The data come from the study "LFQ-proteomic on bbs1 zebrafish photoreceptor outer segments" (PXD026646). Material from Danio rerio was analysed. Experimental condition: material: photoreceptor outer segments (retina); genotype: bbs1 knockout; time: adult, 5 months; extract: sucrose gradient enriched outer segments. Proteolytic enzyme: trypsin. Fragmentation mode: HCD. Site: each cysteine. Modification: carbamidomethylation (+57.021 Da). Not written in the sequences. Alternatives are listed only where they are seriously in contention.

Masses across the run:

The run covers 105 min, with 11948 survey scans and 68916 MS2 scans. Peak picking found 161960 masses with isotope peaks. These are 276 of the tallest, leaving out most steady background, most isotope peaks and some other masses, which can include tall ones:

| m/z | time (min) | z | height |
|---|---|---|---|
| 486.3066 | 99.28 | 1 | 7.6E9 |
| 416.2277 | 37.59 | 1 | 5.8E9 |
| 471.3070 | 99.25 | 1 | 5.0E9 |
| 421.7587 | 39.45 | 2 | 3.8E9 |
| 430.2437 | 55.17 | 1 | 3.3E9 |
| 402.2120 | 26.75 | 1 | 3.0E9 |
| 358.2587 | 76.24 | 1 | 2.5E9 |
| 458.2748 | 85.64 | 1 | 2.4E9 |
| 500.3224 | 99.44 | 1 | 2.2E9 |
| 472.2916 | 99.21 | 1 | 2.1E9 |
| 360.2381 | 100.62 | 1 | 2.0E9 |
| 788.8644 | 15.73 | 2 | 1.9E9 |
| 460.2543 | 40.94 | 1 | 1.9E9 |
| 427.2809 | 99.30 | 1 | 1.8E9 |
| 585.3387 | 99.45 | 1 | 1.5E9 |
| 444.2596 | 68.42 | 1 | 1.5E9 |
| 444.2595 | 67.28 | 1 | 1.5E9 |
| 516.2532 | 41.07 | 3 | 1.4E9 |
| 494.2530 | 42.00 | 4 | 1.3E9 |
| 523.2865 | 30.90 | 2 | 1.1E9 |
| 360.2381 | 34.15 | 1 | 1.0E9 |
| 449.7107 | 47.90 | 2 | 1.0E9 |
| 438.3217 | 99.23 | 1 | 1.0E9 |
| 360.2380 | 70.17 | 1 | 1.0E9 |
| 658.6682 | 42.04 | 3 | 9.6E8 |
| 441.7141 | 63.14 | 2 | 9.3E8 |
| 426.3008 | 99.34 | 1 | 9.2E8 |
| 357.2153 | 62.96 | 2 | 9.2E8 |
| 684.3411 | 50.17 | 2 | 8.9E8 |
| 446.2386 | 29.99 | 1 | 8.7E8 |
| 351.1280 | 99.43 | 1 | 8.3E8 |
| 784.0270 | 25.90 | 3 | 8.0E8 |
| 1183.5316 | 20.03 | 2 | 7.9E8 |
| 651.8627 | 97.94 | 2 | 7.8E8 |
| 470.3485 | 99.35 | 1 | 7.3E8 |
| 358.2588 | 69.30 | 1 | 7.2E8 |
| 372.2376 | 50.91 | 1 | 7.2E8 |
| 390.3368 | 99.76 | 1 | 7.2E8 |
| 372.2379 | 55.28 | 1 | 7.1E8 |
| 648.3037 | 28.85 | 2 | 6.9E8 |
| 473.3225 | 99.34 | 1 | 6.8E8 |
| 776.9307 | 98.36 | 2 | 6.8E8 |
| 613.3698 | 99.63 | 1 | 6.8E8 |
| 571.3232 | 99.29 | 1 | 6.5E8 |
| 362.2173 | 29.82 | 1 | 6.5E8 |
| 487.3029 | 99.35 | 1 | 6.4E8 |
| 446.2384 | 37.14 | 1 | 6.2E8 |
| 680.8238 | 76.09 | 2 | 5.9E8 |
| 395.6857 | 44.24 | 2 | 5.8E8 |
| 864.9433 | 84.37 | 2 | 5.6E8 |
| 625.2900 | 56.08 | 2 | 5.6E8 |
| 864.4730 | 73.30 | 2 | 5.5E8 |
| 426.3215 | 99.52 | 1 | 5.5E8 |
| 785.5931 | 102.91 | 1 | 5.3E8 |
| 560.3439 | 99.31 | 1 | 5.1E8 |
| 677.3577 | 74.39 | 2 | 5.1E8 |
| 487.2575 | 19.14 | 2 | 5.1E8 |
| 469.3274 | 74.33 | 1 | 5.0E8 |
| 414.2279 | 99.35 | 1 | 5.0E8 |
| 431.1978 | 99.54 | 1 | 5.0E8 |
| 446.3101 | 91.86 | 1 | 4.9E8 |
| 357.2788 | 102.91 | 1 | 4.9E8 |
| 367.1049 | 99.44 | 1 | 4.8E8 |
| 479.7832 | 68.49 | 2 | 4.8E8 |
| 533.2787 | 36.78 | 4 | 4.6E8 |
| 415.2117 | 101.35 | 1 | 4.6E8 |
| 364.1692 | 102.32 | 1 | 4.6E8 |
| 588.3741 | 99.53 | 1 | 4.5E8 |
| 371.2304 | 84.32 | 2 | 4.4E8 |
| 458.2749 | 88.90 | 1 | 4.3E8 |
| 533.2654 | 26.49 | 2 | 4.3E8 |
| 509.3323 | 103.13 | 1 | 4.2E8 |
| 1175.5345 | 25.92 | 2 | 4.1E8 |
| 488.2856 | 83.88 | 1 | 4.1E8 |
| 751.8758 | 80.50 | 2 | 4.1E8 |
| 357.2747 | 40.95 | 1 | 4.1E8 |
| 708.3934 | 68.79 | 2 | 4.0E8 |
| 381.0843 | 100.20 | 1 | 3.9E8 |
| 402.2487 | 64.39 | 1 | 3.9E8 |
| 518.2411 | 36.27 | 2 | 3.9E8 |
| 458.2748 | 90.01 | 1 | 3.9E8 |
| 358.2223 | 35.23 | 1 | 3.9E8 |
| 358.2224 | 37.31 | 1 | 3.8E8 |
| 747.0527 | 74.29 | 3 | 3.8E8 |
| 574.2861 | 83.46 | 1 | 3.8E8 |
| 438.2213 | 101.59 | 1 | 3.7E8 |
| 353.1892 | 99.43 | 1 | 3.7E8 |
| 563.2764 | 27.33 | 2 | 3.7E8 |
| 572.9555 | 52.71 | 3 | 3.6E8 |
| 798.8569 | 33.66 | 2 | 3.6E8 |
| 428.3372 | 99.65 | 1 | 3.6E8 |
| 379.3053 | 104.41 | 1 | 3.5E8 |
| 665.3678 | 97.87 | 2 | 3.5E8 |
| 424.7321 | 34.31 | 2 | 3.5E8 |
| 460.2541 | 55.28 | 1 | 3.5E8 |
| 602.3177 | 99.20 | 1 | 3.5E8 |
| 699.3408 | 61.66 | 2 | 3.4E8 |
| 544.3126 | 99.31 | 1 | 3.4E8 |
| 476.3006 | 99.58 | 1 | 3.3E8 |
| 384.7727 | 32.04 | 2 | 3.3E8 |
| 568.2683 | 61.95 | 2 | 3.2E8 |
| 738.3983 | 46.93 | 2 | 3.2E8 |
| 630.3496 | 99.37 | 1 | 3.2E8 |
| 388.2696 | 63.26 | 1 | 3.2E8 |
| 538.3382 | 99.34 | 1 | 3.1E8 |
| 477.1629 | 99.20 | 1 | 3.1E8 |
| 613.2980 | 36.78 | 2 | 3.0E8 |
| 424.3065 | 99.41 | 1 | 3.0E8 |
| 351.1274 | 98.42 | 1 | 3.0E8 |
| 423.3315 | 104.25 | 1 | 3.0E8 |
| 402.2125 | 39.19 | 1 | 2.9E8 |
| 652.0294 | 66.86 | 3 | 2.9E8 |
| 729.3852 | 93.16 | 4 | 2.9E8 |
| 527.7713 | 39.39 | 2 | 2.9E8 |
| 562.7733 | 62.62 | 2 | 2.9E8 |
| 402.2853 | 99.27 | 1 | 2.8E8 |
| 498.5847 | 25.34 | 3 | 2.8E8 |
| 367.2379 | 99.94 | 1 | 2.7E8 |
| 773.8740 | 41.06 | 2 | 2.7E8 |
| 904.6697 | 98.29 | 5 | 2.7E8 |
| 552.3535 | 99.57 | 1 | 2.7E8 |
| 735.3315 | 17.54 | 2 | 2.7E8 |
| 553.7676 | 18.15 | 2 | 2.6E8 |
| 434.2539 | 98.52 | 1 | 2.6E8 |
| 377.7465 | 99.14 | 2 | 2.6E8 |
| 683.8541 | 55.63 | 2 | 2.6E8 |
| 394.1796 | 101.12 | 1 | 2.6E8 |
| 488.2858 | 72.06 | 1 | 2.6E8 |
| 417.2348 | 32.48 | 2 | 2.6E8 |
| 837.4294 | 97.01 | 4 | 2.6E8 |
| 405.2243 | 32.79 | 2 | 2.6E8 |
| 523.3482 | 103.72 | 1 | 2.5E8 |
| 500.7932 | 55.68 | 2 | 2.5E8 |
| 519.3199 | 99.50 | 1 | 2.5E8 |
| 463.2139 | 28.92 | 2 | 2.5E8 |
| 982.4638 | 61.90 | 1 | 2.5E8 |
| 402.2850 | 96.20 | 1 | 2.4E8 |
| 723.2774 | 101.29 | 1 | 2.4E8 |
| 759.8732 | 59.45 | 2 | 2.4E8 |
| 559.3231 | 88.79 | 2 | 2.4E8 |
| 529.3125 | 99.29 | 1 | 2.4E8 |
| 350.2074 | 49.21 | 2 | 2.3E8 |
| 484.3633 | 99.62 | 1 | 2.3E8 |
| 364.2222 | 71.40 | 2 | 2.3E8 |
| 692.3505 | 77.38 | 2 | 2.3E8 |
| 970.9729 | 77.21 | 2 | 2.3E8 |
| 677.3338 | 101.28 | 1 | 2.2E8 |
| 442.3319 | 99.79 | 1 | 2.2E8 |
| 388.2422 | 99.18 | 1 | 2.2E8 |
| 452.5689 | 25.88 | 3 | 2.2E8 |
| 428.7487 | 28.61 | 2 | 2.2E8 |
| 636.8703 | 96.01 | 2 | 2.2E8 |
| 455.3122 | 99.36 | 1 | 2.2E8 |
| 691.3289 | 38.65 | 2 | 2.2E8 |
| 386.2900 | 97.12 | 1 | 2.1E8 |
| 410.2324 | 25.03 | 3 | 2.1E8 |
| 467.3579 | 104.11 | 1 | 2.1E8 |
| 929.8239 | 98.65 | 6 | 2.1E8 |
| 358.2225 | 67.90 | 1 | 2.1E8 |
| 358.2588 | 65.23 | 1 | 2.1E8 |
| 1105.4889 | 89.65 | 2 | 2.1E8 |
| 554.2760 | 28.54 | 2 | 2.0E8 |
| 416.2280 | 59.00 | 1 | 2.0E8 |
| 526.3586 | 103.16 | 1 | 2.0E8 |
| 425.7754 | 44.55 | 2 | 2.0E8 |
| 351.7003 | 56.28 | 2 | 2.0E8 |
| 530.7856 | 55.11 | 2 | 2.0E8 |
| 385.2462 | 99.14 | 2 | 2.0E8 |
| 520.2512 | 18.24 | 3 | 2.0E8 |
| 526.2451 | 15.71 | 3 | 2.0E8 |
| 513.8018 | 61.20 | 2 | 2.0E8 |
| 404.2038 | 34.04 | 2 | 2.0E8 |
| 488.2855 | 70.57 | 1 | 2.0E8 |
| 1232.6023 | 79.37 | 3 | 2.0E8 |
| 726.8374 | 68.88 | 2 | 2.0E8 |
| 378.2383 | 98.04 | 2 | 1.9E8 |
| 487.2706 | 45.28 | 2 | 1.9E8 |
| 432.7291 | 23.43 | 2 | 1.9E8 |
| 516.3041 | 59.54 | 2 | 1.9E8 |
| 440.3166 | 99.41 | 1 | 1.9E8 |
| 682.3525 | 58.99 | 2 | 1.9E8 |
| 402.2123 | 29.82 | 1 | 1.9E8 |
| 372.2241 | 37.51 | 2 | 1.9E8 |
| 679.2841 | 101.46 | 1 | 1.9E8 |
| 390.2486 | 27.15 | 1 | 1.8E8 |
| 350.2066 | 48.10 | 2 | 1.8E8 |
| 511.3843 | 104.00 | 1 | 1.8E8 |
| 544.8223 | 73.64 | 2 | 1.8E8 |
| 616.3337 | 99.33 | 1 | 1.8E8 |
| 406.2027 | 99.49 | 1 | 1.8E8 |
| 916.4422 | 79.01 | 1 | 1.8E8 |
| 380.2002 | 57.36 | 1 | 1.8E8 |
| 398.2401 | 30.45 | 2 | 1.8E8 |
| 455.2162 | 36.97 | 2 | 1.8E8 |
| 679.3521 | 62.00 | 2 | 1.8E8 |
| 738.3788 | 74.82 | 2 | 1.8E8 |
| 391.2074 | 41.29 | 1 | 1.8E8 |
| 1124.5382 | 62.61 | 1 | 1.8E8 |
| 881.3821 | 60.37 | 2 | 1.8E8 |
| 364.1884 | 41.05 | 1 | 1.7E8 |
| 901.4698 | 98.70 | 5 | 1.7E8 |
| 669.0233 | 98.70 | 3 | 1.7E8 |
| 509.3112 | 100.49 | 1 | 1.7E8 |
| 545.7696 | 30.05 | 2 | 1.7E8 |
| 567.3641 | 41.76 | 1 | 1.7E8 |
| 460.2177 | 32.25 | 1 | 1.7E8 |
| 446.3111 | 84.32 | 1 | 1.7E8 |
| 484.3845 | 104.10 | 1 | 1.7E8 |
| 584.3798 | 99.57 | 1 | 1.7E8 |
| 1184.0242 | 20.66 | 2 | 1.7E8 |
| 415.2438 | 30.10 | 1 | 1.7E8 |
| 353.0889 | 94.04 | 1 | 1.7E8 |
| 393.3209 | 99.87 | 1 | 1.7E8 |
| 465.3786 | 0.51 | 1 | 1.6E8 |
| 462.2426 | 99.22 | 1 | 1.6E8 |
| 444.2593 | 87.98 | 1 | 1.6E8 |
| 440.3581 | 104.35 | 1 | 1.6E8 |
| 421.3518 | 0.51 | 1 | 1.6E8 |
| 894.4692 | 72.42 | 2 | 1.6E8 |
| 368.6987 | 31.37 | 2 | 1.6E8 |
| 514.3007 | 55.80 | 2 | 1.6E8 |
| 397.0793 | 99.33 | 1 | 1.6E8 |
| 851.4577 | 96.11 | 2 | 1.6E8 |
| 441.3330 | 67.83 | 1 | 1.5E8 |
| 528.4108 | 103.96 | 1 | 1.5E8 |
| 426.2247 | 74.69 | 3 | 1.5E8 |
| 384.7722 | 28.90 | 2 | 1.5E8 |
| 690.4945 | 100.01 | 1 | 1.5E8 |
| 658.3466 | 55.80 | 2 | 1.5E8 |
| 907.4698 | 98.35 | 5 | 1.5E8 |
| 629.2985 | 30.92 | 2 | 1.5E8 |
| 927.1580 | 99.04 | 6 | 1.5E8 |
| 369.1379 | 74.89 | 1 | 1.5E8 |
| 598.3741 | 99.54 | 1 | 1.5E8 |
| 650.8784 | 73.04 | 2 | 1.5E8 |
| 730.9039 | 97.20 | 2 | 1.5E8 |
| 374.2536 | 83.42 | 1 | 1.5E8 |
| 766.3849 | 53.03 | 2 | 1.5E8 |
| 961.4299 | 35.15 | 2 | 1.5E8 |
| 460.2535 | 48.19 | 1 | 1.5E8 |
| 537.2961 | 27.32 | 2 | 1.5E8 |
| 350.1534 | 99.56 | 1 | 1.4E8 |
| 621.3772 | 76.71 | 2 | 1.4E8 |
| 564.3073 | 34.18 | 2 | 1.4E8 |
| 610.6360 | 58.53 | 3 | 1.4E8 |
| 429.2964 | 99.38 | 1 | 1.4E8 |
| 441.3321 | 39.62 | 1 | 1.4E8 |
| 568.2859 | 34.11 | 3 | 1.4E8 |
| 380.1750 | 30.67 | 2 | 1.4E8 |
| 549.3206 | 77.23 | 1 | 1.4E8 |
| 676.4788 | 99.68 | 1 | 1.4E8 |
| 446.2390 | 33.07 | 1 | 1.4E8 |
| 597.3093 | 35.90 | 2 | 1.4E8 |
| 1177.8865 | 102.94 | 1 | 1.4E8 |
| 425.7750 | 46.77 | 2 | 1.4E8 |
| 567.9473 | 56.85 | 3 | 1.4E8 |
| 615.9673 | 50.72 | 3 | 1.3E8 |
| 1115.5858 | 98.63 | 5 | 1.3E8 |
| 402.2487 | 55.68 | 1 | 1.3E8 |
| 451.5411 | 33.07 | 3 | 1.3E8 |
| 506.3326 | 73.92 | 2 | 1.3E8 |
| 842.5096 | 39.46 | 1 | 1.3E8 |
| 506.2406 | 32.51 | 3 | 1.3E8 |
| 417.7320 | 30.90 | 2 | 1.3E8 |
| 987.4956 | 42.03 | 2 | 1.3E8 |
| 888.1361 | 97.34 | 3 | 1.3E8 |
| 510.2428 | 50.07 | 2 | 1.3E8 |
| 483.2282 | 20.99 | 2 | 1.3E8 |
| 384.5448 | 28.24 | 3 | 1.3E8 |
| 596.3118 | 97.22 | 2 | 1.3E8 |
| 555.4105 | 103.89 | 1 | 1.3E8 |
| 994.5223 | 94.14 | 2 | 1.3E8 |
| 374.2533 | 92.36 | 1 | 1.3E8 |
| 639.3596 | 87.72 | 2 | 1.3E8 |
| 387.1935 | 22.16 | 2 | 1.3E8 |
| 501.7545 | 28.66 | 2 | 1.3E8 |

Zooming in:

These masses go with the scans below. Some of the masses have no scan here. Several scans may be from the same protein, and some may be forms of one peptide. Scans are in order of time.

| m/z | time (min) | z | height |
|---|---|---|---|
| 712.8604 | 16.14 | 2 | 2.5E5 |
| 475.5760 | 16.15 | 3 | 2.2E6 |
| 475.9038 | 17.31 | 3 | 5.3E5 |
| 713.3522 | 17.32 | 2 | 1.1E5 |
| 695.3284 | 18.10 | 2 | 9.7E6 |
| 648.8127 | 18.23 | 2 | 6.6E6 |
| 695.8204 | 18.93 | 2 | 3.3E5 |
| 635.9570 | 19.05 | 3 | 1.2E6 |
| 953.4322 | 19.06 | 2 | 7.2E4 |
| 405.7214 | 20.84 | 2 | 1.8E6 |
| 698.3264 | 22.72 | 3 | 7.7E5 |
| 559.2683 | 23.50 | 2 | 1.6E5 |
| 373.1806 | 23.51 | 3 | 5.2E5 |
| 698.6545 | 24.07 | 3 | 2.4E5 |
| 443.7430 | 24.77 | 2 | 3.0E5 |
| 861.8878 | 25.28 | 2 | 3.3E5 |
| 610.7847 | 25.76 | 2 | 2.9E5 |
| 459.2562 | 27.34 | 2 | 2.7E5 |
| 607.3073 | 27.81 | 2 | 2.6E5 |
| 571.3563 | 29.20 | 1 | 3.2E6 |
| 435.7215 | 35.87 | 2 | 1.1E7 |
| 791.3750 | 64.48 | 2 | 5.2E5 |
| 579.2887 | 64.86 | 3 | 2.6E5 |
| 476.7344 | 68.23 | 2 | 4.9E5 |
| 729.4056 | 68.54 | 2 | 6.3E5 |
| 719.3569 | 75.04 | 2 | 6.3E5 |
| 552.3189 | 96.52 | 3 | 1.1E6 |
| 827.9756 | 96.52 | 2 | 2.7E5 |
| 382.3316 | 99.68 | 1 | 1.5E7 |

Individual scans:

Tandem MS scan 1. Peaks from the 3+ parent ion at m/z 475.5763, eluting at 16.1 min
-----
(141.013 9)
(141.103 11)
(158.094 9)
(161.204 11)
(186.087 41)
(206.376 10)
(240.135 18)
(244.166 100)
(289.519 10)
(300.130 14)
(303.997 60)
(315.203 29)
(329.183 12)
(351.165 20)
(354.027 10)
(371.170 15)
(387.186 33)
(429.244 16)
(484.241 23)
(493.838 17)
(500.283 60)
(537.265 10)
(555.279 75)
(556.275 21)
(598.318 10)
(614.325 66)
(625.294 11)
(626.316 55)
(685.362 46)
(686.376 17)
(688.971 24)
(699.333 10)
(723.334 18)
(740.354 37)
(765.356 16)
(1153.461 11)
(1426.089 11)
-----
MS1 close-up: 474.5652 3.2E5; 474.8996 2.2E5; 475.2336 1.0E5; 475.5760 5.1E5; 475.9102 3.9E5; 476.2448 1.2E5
Top hit: KEEPAANANANAPK (secure, 99%)
Source protein: Brain acid soluble protein 1 homolog (basp1, Q1RM09)
Marked peaks: int AN-CO 158.09, int AN 186.09, b2-H2O 240.14, y2 244.17, int NAN 300.13, y3 315.20, int ANAN 371.17, b3 387.19, y4 429.24, b4 484.24, y5 500.28, b5-H2O 537.27, b5 555.28, a6 598.32, y6 614.33, b6 626.32, y7 685.36, b7-NH3 723.33, b7 740.35

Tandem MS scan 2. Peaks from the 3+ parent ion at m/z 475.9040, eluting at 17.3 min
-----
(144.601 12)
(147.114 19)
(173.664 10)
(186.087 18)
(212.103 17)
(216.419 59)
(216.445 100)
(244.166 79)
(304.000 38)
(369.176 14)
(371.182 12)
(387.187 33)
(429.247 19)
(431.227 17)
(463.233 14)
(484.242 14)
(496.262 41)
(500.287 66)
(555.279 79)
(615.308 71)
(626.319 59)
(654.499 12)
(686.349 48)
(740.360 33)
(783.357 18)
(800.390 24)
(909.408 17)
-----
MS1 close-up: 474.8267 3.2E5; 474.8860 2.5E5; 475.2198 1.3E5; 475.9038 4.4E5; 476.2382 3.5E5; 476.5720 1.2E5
Relative to scan 1, this peptide measures about 0.98 Da heavier. The peaks in common include that scan's b3, b4, b5, b6, b7, y2, y4 and y5. Shifted by that mass: that scan's y6 to 615.31, y7 to 686.35.
Top hit: KEEPAANAN[Deamidated]ANAPK (secure, 99%)
Source protein: Brain acid soluble protein 1 homolog (basp1, Q1RM09)
Marked peaks: y1 147.11, int AN 186.09, y2 244.17, b3-H2O 369.18, b3 387.19, y4 429.25, b4 484.24, y5 500.29, b5 555.28, y6 615.31, b6 626.32, y7 686.35, b7 740.36, y8-NH3 783.36, y8 800.39

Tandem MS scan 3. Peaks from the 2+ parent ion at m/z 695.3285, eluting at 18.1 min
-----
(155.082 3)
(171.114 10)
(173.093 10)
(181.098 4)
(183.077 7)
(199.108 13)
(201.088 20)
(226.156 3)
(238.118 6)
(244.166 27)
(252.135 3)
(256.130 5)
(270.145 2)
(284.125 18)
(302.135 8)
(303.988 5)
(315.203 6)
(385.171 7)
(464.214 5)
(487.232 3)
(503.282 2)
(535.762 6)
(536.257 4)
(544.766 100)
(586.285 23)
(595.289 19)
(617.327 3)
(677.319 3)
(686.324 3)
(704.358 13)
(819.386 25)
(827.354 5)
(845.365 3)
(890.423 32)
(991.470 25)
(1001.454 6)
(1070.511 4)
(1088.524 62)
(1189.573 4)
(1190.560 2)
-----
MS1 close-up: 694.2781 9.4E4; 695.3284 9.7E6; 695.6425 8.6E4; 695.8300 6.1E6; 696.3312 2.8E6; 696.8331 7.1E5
Top hit: EATPTADSNSTAPK (secure, 99%)
Source protein: Brain acid soluble protein 1 homolog (basp1, Q1RM09)
Marked peaks: int TP-CO 171.11, a2 173.09, int TP-H2O 181.10, b2-H2O 183.08, int TP 199.11, b2 201.09, y2-H2O 226.16, y2 244.17, int ATP-H2O 252.14, int ATP 270.15, b3-H2O 284.13, b3 302.14, y3 315.20, int PTAD 385.17, y10-H2O^2+ 487.23, y5 503.28, y11-H2O^2+ 535.76, y11-NH3^2+ 536.26, y11^2+ 544.77, y12-H2O^2+ 586.29, y12^2+ 595.29, y6 617.33, p-H2O^2+ 686.32, y7 704.36, y8 819.39, y9 890.42, y10 991.47, y11-H2O 1070.51, y11 1088.52, y12 1189.57

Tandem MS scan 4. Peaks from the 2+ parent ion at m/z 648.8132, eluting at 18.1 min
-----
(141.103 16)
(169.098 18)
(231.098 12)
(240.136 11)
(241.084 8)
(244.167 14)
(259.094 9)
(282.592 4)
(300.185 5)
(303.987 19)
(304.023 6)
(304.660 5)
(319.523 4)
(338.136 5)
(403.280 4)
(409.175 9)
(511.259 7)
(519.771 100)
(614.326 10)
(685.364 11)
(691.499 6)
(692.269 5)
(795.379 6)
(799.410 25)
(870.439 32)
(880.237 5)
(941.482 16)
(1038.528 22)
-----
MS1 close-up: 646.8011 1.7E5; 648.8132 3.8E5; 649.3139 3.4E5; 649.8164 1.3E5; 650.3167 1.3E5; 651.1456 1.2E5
Against scan 1, this peptide measures about 128.10 Da lighter. The peaks in common include scan 1's y2, y6 and y7. Moved by the same mass: that scan's b3 to 259.09 (b2 here).
Top hit: EEPAANANANAPK (secure, 99%)
Source protein: Brain acid soluble protein 1 homolog (basp1, Q1RM09)
Marked peaks: int PA-CO 141.10, int PA 169.10, a2 231.10, int PAA 240.14, b2-H2O 241.08, y2 244.17, b2 259.09, b3-H2O 338.14, b4-H2O 409.18, y11-NH3^2+ 511.26, y11^2+ 519.77, y6 614.33, y7 685.36, y8 799.41, y9 870.44, y10 941.48, y11 1038.53

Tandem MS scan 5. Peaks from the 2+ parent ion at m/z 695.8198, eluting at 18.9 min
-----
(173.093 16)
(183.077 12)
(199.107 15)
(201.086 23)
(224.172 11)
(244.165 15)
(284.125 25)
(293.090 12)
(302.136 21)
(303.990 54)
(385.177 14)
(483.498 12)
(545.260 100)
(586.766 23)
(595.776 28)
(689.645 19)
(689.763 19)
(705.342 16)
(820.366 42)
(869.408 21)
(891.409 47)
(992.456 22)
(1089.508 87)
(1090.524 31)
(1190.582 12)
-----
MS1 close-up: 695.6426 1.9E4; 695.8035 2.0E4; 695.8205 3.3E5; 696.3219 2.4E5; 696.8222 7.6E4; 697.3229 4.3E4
Against scan 3, this peptide measures about 0.98 Da heavier. The peaks in common include scan 3's b2, b3 and y2. Moved by the same mass: scan 3's y7 to 705.34, y8 to 820.37, y9 to 891.41, y10 to 992.46, y11 to 1089.51.
Top hit: EATPTADSN[Deamidated]STAPK (probable, 90%)
Source protein: Brain acid soluble protein 1 homolog (basp1, Q1RM09)
Marked peaks: a2 173.09, b2-H2O 183.08, int TP 199.11, b2 201.09, y2 244.17, b3-H2O 284.13, b3 302.14, y11^2+ 545.26, y12-H2O^2+ 586.77, y12^2+ 595.78, y7 705.34, y8 820.37, y9 891.41, y10 992.46, y11 1089.51

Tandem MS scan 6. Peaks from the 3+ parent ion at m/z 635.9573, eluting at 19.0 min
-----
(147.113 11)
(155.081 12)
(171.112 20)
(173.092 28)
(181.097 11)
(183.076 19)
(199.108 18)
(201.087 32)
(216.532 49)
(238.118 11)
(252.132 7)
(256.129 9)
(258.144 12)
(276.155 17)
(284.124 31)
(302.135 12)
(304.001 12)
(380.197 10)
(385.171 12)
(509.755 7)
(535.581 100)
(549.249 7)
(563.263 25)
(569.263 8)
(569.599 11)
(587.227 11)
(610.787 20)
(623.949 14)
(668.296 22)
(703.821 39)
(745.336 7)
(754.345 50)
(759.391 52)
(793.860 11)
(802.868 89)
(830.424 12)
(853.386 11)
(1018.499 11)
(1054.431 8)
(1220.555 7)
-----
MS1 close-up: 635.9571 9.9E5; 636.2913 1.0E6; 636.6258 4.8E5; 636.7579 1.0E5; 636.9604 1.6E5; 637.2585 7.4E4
Against scan 5, the neutral mass is about 515.23 Da heavier. The peaks in common include that scan's b2 and b3. Shifted by that mass, divided by the ion's charge: scan 5's y2 to 759.39 (y6 here), y7 to 1220.56 (y11 here), y11^2+ to 802.87 (y15^2+ here), y12^2+ to 853.39 (y16^2+ here).
Top hit: EATPTADSN[Deamidated]STAPKEEEK (secure, 98%)
Source protein: Brain acid soluble protein 1 homolog (basp1, Q1RM09)
Marked peaks: y1 147.11, int TP-CO 171.11, a2 173.09, int TP-H2O 181.10, b2-H2O 183.08, int TP 199.11, b2 201.09, y2-H2O 258.14, y2 276.16, b3-H2O 284.12, b3 302.14, y6^2+ 380.20, int PTAD 385.17, y9^2+ 509.76, y15^3+ 535.58, y16^3+ 569.26, y16^3+ M+1 569.60, int PTADSN[Deamidated] 587.23, y11^2+ 610.79, y12^2+ 668.30, y13^2+ 703.82, y14-H2O^2+ 745.34, y14^2+ 754.35, y6 759.39, y15-H2O^2+ 793.86, y15^2+ 802.87, y7 830.42, y16^2+ 853.39, y9 1018.50, y11 1220.56

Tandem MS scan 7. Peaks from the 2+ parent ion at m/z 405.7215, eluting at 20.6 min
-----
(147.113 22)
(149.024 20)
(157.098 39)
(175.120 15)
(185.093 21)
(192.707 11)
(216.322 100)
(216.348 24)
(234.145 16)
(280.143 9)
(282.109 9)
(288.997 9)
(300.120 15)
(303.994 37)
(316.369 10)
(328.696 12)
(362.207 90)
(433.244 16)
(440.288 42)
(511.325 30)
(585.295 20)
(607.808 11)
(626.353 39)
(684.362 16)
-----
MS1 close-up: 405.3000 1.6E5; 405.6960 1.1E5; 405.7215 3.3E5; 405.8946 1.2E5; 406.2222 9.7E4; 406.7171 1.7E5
Top hit: SPDAPPVK (secure, 99%)
Source protein: Brain acid soluble protein 1 homolog (basp1, Q1RM09)
Marked peaks: y1 147.11, a2 157.10, b2 185.09, b3-H2O 282.11, b3 300.12, y7^2+ 362.21, y4 440.29, y5 511.33, y6 626.35

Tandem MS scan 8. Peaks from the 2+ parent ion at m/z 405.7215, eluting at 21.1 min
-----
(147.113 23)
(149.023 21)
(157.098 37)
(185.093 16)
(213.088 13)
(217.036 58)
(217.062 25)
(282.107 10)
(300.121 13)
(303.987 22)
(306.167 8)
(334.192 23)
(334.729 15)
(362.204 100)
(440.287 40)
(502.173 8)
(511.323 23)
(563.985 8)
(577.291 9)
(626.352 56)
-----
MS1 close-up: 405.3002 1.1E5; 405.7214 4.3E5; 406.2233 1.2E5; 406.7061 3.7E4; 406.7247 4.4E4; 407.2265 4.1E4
The same precursor as scan 7. The peaks in common include scan 7's b2, b3, y1, y4, y5, y6 and y7^2+.
Top hit: SPDAPPVK (secure, 99%)
Source protein: Brain acid soluble protein 1 homolog (basp1, Q1RM09)
Marked peaks: y1 147.11, a2 157.10, b2 185.09, int PD 213.09, b3-H2O 282.11, b3 300.12, y7^2+ 362.20, y4 440.29, y5 511.32, y6 626.35

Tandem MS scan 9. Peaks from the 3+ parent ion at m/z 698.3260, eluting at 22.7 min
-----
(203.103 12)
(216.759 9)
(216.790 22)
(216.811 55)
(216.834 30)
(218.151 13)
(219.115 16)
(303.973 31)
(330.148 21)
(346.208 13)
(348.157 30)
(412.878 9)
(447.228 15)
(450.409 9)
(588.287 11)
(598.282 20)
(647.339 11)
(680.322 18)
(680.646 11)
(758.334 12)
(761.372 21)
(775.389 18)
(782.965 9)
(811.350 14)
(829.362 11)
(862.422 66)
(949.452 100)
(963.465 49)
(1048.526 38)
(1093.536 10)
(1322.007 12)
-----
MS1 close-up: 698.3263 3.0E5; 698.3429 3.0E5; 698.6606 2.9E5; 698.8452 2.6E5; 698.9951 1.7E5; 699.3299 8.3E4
Top hit: ENKEDAAAATETTNDTAAAAK (probable, 90%)
Source protein: Brain acid soluble protein 1 homolog (basp1, Q1RM09)
Marked peaks: y2 218.15, y12-H2O^2+ 588.29, y7 647.34, b7 758.33, y8 761.37, b8-H2O 811.35, b8 829.36, y9 862.42, y10 963.47
Likely interfering peptide: VTM[Oxidation]VSSGGSEVGAAK, charge 2, m/z 698.34; its peaks: y4 346.21, b3 348.16, b4 447.23, y9 775.39, y11 949.45, y12 1048.53

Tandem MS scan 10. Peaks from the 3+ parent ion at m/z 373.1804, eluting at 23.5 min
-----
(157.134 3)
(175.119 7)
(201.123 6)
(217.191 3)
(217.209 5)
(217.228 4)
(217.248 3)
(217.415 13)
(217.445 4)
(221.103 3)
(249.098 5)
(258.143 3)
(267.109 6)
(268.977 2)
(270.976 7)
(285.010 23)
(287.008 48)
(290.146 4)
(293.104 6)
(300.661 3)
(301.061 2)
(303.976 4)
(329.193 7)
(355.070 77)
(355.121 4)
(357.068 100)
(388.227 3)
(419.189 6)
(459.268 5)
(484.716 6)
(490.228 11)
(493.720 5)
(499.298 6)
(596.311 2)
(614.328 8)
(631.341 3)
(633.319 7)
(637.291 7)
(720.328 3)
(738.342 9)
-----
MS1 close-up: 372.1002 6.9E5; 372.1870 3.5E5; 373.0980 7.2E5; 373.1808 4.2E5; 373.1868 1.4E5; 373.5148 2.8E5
Top hit: IEHTFAEDR (probable, 90%)
Source protein: UDP-glucose ceramide glucosyltransferase-like 1 (uggt1, A0A8M9QEQ5)
Marked peaks: y1 175.12, y2 290.15, y3 419.19, y4 490.23, y8-H2O^2+ 493.72, y5 637.29, y6-H2O 720.33, y6 738.34

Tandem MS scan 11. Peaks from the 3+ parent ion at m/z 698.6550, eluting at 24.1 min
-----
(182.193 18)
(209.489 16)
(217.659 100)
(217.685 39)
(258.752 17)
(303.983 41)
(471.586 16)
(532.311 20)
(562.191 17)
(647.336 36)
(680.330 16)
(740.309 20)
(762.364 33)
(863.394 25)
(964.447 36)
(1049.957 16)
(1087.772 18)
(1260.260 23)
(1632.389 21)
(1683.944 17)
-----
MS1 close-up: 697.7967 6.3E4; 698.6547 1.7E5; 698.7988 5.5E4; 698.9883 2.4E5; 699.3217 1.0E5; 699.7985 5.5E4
Compared with scan 9, the neutral mass is about 0.99 Da heavier. The peaks in common include that scan's y7. Shifted by that mass: scan 9's y8 to 762.36, y9 to 863.39, y10 to 964.45.
Top hit: ENKEDAAAATETTN[Deamidated]DTAAAAK (probable, 90%)
Source protein: Brain acid soluble protein 1 homolog (basp1, Q1RM09)
Marked peaks: y6 532.31, y7 647.34, b7-H2O 740.31, y8 762.36, y9 863.39, y10 964.45

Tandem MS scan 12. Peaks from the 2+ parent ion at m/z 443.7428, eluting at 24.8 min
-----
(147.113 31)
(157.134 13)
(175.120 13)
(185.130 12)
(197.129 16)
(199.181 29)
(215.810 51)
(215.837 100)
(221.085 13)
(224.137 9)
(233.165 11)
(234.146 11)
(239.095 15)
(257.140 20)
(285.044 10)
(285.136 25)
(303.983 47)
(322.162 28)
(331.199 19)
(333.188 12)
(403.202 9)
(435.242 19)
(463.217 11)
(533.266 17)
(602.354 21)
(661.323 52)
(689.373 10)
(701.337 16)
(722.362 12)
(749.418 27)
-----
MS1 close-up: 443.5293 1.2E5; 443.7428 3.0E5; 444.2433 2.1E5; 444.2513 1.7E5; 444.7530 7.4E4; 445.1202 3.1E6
Top hit: HFLASPSK (probable, 85%); anything else (outside chance, 15%)
Source protein: UDP-glucose ceramide glucosyltransferase-like 1 (uggt1, A0A8M9QEQ5)
Marked peaks: y1 147.11, y2 234.15, a2 257.14, b2 285.14, y3 331.20, y6 602.35, b7-H2O 722.36, y7 749.42

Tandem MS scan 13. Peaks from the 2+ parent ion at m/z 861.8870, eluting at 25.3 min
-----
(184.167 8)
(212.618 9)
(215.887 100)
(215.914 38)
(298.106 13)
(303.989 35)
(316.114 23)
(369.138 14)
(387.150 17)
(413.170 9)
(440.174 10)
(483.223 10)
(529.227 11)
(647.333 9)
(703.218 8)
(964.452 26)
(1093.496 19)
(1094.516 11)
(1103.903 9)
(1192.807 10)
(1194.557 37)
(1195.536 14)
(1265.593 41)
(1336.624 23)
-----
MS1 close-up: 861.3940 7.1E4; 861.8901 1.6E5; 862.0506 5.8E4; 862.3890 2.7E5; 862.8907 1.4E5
Top hit: EDAAAATETTN[Deamidated]DTAAAAK (probable, 85%); anything else (outside chance, 15%)
Source protein: Brain acid soluble protein 1 homolog (basp1, Q1RM09)
Marked peaks: b3-H2O 298.11, b3 316.11, b4-H2O 369.14, b4 387.15, b5-H2O 440.17, b6 529.23, y7 647.33, y10 964.45, y11 1093.50, y12 1194.56, y13 1265.59, y14 1336.62

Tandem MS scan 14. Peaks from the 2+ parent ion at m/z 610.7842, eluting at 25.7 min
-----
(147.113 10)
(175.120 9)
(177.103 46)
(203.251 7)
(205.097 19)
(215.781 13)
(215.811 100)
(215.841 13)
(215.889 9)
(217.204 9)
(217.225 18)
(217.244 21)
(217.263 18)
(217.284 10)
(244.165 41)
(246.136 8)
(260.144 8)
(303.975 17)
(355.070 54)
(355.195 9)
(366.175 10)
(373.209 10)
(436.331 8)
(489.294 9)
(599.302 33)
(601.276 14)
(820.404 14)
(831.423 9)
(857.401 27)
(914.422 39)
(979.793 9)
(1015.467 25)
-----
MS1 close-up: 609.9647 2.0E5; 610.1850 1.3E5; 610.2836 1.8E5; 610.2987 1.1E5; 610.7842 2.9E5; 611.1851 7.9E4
Top hit: GFTGGSNPEEPK with an M+1 precursor (secure, 99%)
Source protein: UDP-glucose ceramide glucosyltransferase-like 1 (uggt1, A0A8M9QEQ5)
Marked peaks: y1 147.11, a2 177.10, b2 205.10, y2 244.17, y3-H2O 355.20, y3 373.21, y5 599.30, p-H2O^2+ 601.28, y8 857.40, y9 914.42, y10 1015.47

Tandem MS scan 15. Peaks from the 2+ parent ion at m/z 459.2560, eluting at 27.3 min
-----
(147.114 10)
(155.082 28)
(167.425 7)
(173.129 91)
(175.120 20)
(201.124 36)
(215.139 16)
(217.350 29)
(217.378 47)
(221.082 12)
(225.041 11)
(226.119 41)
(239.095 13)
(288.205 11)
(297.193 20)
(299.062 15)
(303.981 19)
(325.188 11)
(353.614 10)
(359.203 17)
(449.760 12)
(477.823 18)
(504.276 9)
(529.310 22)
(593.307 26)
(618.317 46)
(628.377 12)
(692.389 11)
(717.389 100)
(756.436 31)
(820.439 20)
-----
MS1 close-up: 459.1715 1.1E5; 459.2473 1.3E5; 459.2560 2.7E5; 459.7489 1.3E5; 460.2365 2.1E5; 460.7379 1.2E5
Top hit: TVVNSEIR (secure, 98%)
Source protein: UDP-glucose ceramide glucosyltransferase-like 1 (uggt1, A0A8M9QEQ5)
Marked peaks: a2 173.13, y1 175.12, b2 201.12, y2 288.21, y6^2+ 359.20, y4 504.28, y5 618.32, y6 717.39

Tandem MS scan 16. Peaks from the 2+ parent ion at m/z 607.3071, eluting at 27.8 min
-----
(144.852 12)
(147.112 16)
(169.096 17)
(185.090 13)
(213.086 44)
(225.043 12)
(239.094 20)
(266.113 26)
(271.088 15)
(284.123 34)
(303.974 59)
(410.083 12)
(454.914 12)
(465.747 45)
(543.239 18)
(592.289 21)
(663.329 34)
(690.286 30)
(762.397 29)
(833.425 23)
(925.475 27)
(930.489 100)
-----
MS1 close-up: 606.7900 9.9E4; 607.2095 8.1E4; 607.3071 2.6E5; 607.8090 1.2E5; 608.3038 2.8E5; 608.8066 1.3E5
Top hit: DPAPAVAAASESK (secure, 99%)
Source protein: Brain acid soluble protein 1 homolog (basp1, Q1RM09)
Marked peaks: y1 147.11, int PA 169.10, a2 185.09, b2 213.09, b3-H2O 266.11, b3 284.12, y10^2+ 465.75, y6 592.29, y7 663.33, y8 762.40, y10 930.49

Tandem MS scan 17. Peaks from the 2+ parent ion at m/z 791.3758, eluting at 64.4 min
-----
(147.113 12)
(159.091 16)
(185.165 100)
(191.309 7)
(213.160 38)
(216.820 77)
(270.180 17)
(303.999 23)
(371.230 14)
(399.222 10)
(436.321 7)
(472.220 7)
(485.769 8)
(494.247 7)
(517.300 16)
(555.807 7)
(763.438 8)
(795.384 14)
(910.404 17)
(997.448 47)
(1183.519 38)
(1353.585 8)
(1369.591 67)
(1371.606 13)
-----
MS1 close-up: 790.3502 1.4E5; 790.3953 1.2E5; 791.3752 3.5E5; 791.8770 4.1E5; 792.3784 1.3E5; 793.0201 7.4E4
Top hit: IVGEWSDYDQEIK (secure, 99%)
Source protein: UDP-glucose ceramide glucosyltransferase-like 1 (uggt1, A0A8M9QEQ5)
Marked peaks: y1 147.11, Imm-W 159.09, a2 185.17, b2 213.16, b3 270.18, y3-H2O 371.23, b4 399.22, int VGEW 472.22, y4 517.30, y6 795.38, y7 910.40, y8 997.45, y9 1183.52, y11 1369.59

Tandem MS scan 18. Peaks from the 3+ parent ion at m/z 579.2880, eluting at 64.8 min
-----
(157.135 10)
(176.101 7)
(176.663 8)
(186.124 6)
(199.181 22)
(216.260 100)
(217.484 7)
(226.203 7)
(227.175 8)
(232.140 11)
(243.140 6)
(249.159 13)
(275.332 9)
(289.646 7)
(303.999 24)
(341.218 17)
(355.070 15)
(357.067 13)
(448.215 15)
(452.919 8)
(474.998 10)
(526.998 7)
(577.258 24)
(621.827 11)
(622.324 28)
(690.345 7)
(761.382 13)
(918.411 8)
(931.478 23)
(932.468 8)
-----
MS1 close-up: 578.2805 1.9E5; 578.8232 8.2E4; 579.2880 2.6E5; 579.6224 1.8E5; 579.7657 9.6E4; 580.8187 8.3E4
Top hit: NPAVHWINNLETDGR (probable, 90%)
Source protein: UDP-glucose ceramide glucosyltransferase-like 1 (uggt1, A0A8M9QEQ5)
Marked peaks: y2 232.14, y4 448.22, y5 577.26, y6 690.35, y8 918.41, b8 932.47

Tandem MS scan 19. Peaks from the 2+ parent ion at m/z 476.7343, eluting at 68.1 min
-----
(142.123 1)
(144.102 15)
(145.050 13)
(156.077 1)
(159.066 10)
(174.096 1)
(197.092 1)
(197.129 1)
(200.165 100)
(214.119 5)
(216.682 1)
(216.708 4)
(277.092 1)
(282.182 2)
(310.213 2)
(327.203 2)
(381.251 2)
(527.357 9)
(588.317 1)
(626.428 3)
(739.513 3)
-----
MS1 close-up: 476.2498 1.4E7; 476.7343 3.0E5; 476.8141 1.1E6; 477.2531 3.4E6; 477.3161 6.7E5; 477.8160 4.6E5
Top hit: none found

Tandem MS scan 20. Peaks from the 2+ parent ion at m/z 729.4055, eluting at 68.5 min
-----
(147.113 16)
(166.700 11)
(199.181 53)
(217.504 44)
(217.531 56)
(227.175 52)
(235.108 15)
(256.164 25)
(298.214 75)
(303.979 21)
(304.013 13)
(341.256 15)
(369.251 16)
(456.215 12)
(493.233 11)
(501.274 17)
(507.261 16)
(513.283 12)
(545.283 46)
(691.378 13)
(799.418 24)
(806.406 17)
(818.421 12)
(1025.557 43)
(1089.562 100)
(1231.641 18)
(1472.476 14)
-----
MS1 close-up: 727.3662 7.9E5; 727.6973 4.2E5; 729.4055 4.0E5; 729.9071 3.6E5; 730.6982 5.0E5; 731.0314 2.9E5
Top hit: ILAAPSVDALNVM[Oxidation]K (secure, 99%)
Source protein: UDP-glucose ceramide glucosyltransferase-like 1 (uggt1, A0A8M9QEQ5)
Marked peaks: y1 147.11, a2 199.18, b2 227.18, int LAA 256.16, b3 298.21, a4 341.26, b4 369.25, y4 507.26, y10-CH4SO^2+ 513.28, y10^2+ 545.28, y6 691.38, y7 806.41, y10-CH4SO 1025.56, y10 1089.56, y12 1231.64

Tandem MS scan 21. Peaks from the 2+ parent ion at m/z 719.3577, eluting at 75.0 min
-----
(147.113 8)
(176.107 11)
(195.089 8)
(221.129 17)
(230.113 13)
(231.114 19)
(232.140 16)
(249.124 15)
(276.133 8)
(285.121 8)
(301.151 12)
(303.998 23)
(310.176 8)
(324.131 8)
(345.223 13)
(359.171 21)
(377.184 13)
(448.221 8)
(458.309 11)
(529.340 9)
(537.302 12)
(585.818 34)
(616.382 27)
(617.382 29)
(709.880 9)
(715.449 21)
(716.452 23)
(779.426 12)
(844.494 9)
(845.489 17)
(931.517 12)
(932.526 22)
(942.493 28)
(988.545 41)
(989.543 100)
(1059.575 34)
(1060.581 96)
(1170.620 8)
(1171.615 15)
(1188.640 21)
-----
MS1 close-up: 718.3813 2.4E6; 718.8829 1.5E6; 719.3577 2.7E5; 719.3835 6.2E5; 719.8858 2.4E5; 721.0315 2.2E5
Top hit: YGFQYELVQYK (probable, 90%)
Source protein: UDP-glucose ceramide glucosyltransferase-like 1 (uggt1, A0A8M9QEQ5)
Marked peaks: y1 147.11, y2 310.18, y4 537.30, y6 779.43, y7 942.49

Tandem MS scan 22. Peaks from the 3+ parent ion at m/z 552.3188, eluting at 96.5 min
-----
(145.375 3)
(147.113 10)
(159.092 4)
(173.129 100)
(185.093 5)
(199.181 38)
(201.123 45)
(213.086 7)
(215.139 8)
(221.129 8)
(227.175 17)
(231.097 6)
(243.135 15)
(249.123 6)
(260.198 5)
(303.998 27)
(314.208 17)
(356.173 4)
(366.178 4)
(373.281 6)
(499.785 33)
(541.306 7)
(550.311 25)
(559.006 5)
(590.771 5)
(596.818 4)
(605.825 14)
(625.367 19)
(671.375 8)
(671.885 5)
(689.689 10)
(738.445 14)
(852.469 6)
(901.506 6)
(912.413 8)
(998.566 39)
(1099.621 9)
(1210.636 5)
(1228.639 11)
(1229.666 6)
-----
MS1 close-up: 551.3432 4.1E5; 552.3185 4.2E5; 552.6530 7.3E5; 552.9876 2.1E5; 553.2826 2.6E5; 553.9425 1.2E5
Top hit: SLLIETPYIHDILK (secure, 99%)
Source protein: UDP-glucose ceramide glucosyltransferase-like 1 (uggt1, A0A8M9QEQ5)
Marked peaks: y1 147.11, a2 173.13, int LL-CO 199.18, b2 201.12, int ET-H2O 213.09, int IE-CO 215.14, int LL 227.18, int ET 231.10, int IE 243.14, y2 260.20, b3 314.21, int IHD 366.18, y3 373.28, y8^2+ 499.79, y9-H2O^2+ 541.31, y9^2+ 550.31, y10-H2O^2+ 605.83, y5 625.37, y11^2+ 671.38, y6 738.45, y7 901.51, y8 998.57, y9 1099.62, y10-H2O 1210.64

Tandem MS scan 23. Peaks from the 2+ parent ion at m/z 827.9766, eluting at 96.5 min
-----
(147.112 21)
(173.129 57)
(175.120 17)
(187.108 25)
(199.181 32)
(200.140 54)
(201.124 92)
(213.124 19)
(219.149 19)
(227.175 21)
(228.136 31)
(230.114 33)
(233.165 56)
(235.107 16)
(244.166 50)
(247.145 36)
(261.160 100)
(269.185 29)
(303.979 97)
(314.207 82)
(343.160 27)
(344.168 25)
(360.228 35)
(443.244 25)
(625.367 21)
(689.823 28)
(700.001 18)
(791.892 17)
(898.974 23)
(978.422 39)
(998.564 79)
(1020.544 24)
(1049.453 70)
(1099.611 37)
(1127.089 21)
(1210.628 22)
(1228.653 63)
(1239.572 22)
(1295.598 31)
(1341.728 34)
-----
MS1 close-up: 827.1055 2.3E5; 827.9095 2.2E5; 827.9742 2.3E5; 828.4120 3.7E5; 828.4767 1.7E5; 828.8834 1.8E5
The same neutral mass as scan 22, in a different charge state and at about the same time. The peaks in common include scan 22's b2, b3, y1, y5, y8 and y9.
Top hit: SLLIETPYIHDILK (secure, 99%)
Source protein: UDP-glucose ceramide glucosyltransferase-like 1 (uggt1, A0A8M9QEQ5)
Marked peaks: y1 147.11, a2 173.13, b2 201.12, b3 314.21, y5 625.37, y8 998.56, y9 1099.61, y10 1228.65, y11 1341.73

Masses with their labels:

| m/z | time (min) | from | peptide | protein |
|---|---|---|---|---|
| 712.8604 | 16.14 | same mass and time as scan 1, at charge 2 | KEEPAANANANAPK | basp1 |
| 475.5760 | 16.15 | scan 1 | KEEPAANANANAPK | basp1 |
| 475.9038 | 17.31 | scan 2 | KEEPAANAN[Deamidated]ANAPK | basp1 |
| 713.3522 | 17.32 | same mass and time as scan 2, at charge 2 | KEEPAANAN[Deamidated]ANAPK | basp1 |
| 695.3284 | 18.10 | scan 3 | EATPTADSNSTAPK | basp1 |
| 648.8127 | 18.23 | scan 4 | EEPAANANANAPK | basp1 |
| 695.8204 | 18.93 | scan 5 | EATPTADSN[Deamidated]STAPK | basp1 |
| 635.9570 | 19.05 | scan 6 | EATPTADSN[Deamidated]STAPKEEEK | basp1 |
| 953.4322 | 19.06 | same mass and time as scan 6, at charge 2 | EATPTADSN[Deamidated]STAPKEEEK | basp1 |
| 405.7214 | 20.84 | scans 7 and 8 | SPDAPPVK | basp1 |
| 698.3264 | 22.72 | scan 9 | ENKEDAAAATETTNDTAAAAK | basp1 |
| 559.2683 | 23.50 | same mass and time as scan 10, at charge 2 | IEHTFAEDR | uggt1 |
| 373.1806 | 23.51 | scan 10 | IEHTFAEDR | uggt1 |
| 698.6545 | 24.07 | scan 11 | ENKEDAAAATETTN[Deamidated]DTAAAAK | basp1 |
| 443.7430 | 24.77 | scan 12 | HFLASPSK | uggt1 |
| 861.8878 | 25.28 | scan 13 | EDAAAATETTN[Deamidated]DTAAAAK | basp1 |
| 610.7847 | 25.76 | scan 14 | GFTGGSNPEEPK with an M+1 precursor | uggt1 |
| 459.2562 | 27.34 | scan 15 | TVVNSEIR | uggt1 |
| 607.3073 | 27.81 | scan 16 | DPAPAVAAASESK | basp1 |
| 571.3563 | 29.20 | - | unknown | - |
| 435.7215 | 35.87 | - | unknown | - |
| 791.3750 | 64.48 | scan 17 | IVGEWSDYDQEIK | uggt1 |
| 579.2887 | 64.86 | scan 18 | NPAVHWINNLETDGR | uggt1 |
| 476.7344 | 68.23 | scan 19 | unknown | - |
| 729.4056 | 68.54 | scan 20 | ILAAPSVDALNVM[Oxidation]K | uggt1 |
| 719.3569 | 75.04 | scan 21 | YGFQYELVQYK | uggt1 |
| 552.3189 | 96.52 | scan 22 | SLLIETPYIHDILK | uggt1 |
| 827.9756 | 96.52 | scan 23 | SLLIETPYIHDILK | uggt1 |
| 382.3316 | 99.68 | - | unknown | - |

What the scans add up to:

- Scans 1, 2, 3, 4, 5, 6, 7, 8, 9, 11, 13 and 16: 8 peptides of Brain acid soluble protein 1 homolog (basp1, Q1RM09). These scans cover residues 39-77, 84-97, 114-121 and 145-157 of its 197 residues.
- Scans 10, 12, 14, 15, 17, 18, 20, 21, 22 and 23: 9 peptides of UDP-glucose ceramide glucosyltransferase-like 1 (uggt1, A0A8M9QEQ5). These scans cover residues 222-229, 328-341, 357-364, 420-433, 449-463, 958-966, 1233-1244, 1305-1315 and 1504-1516 of its 1550 residues.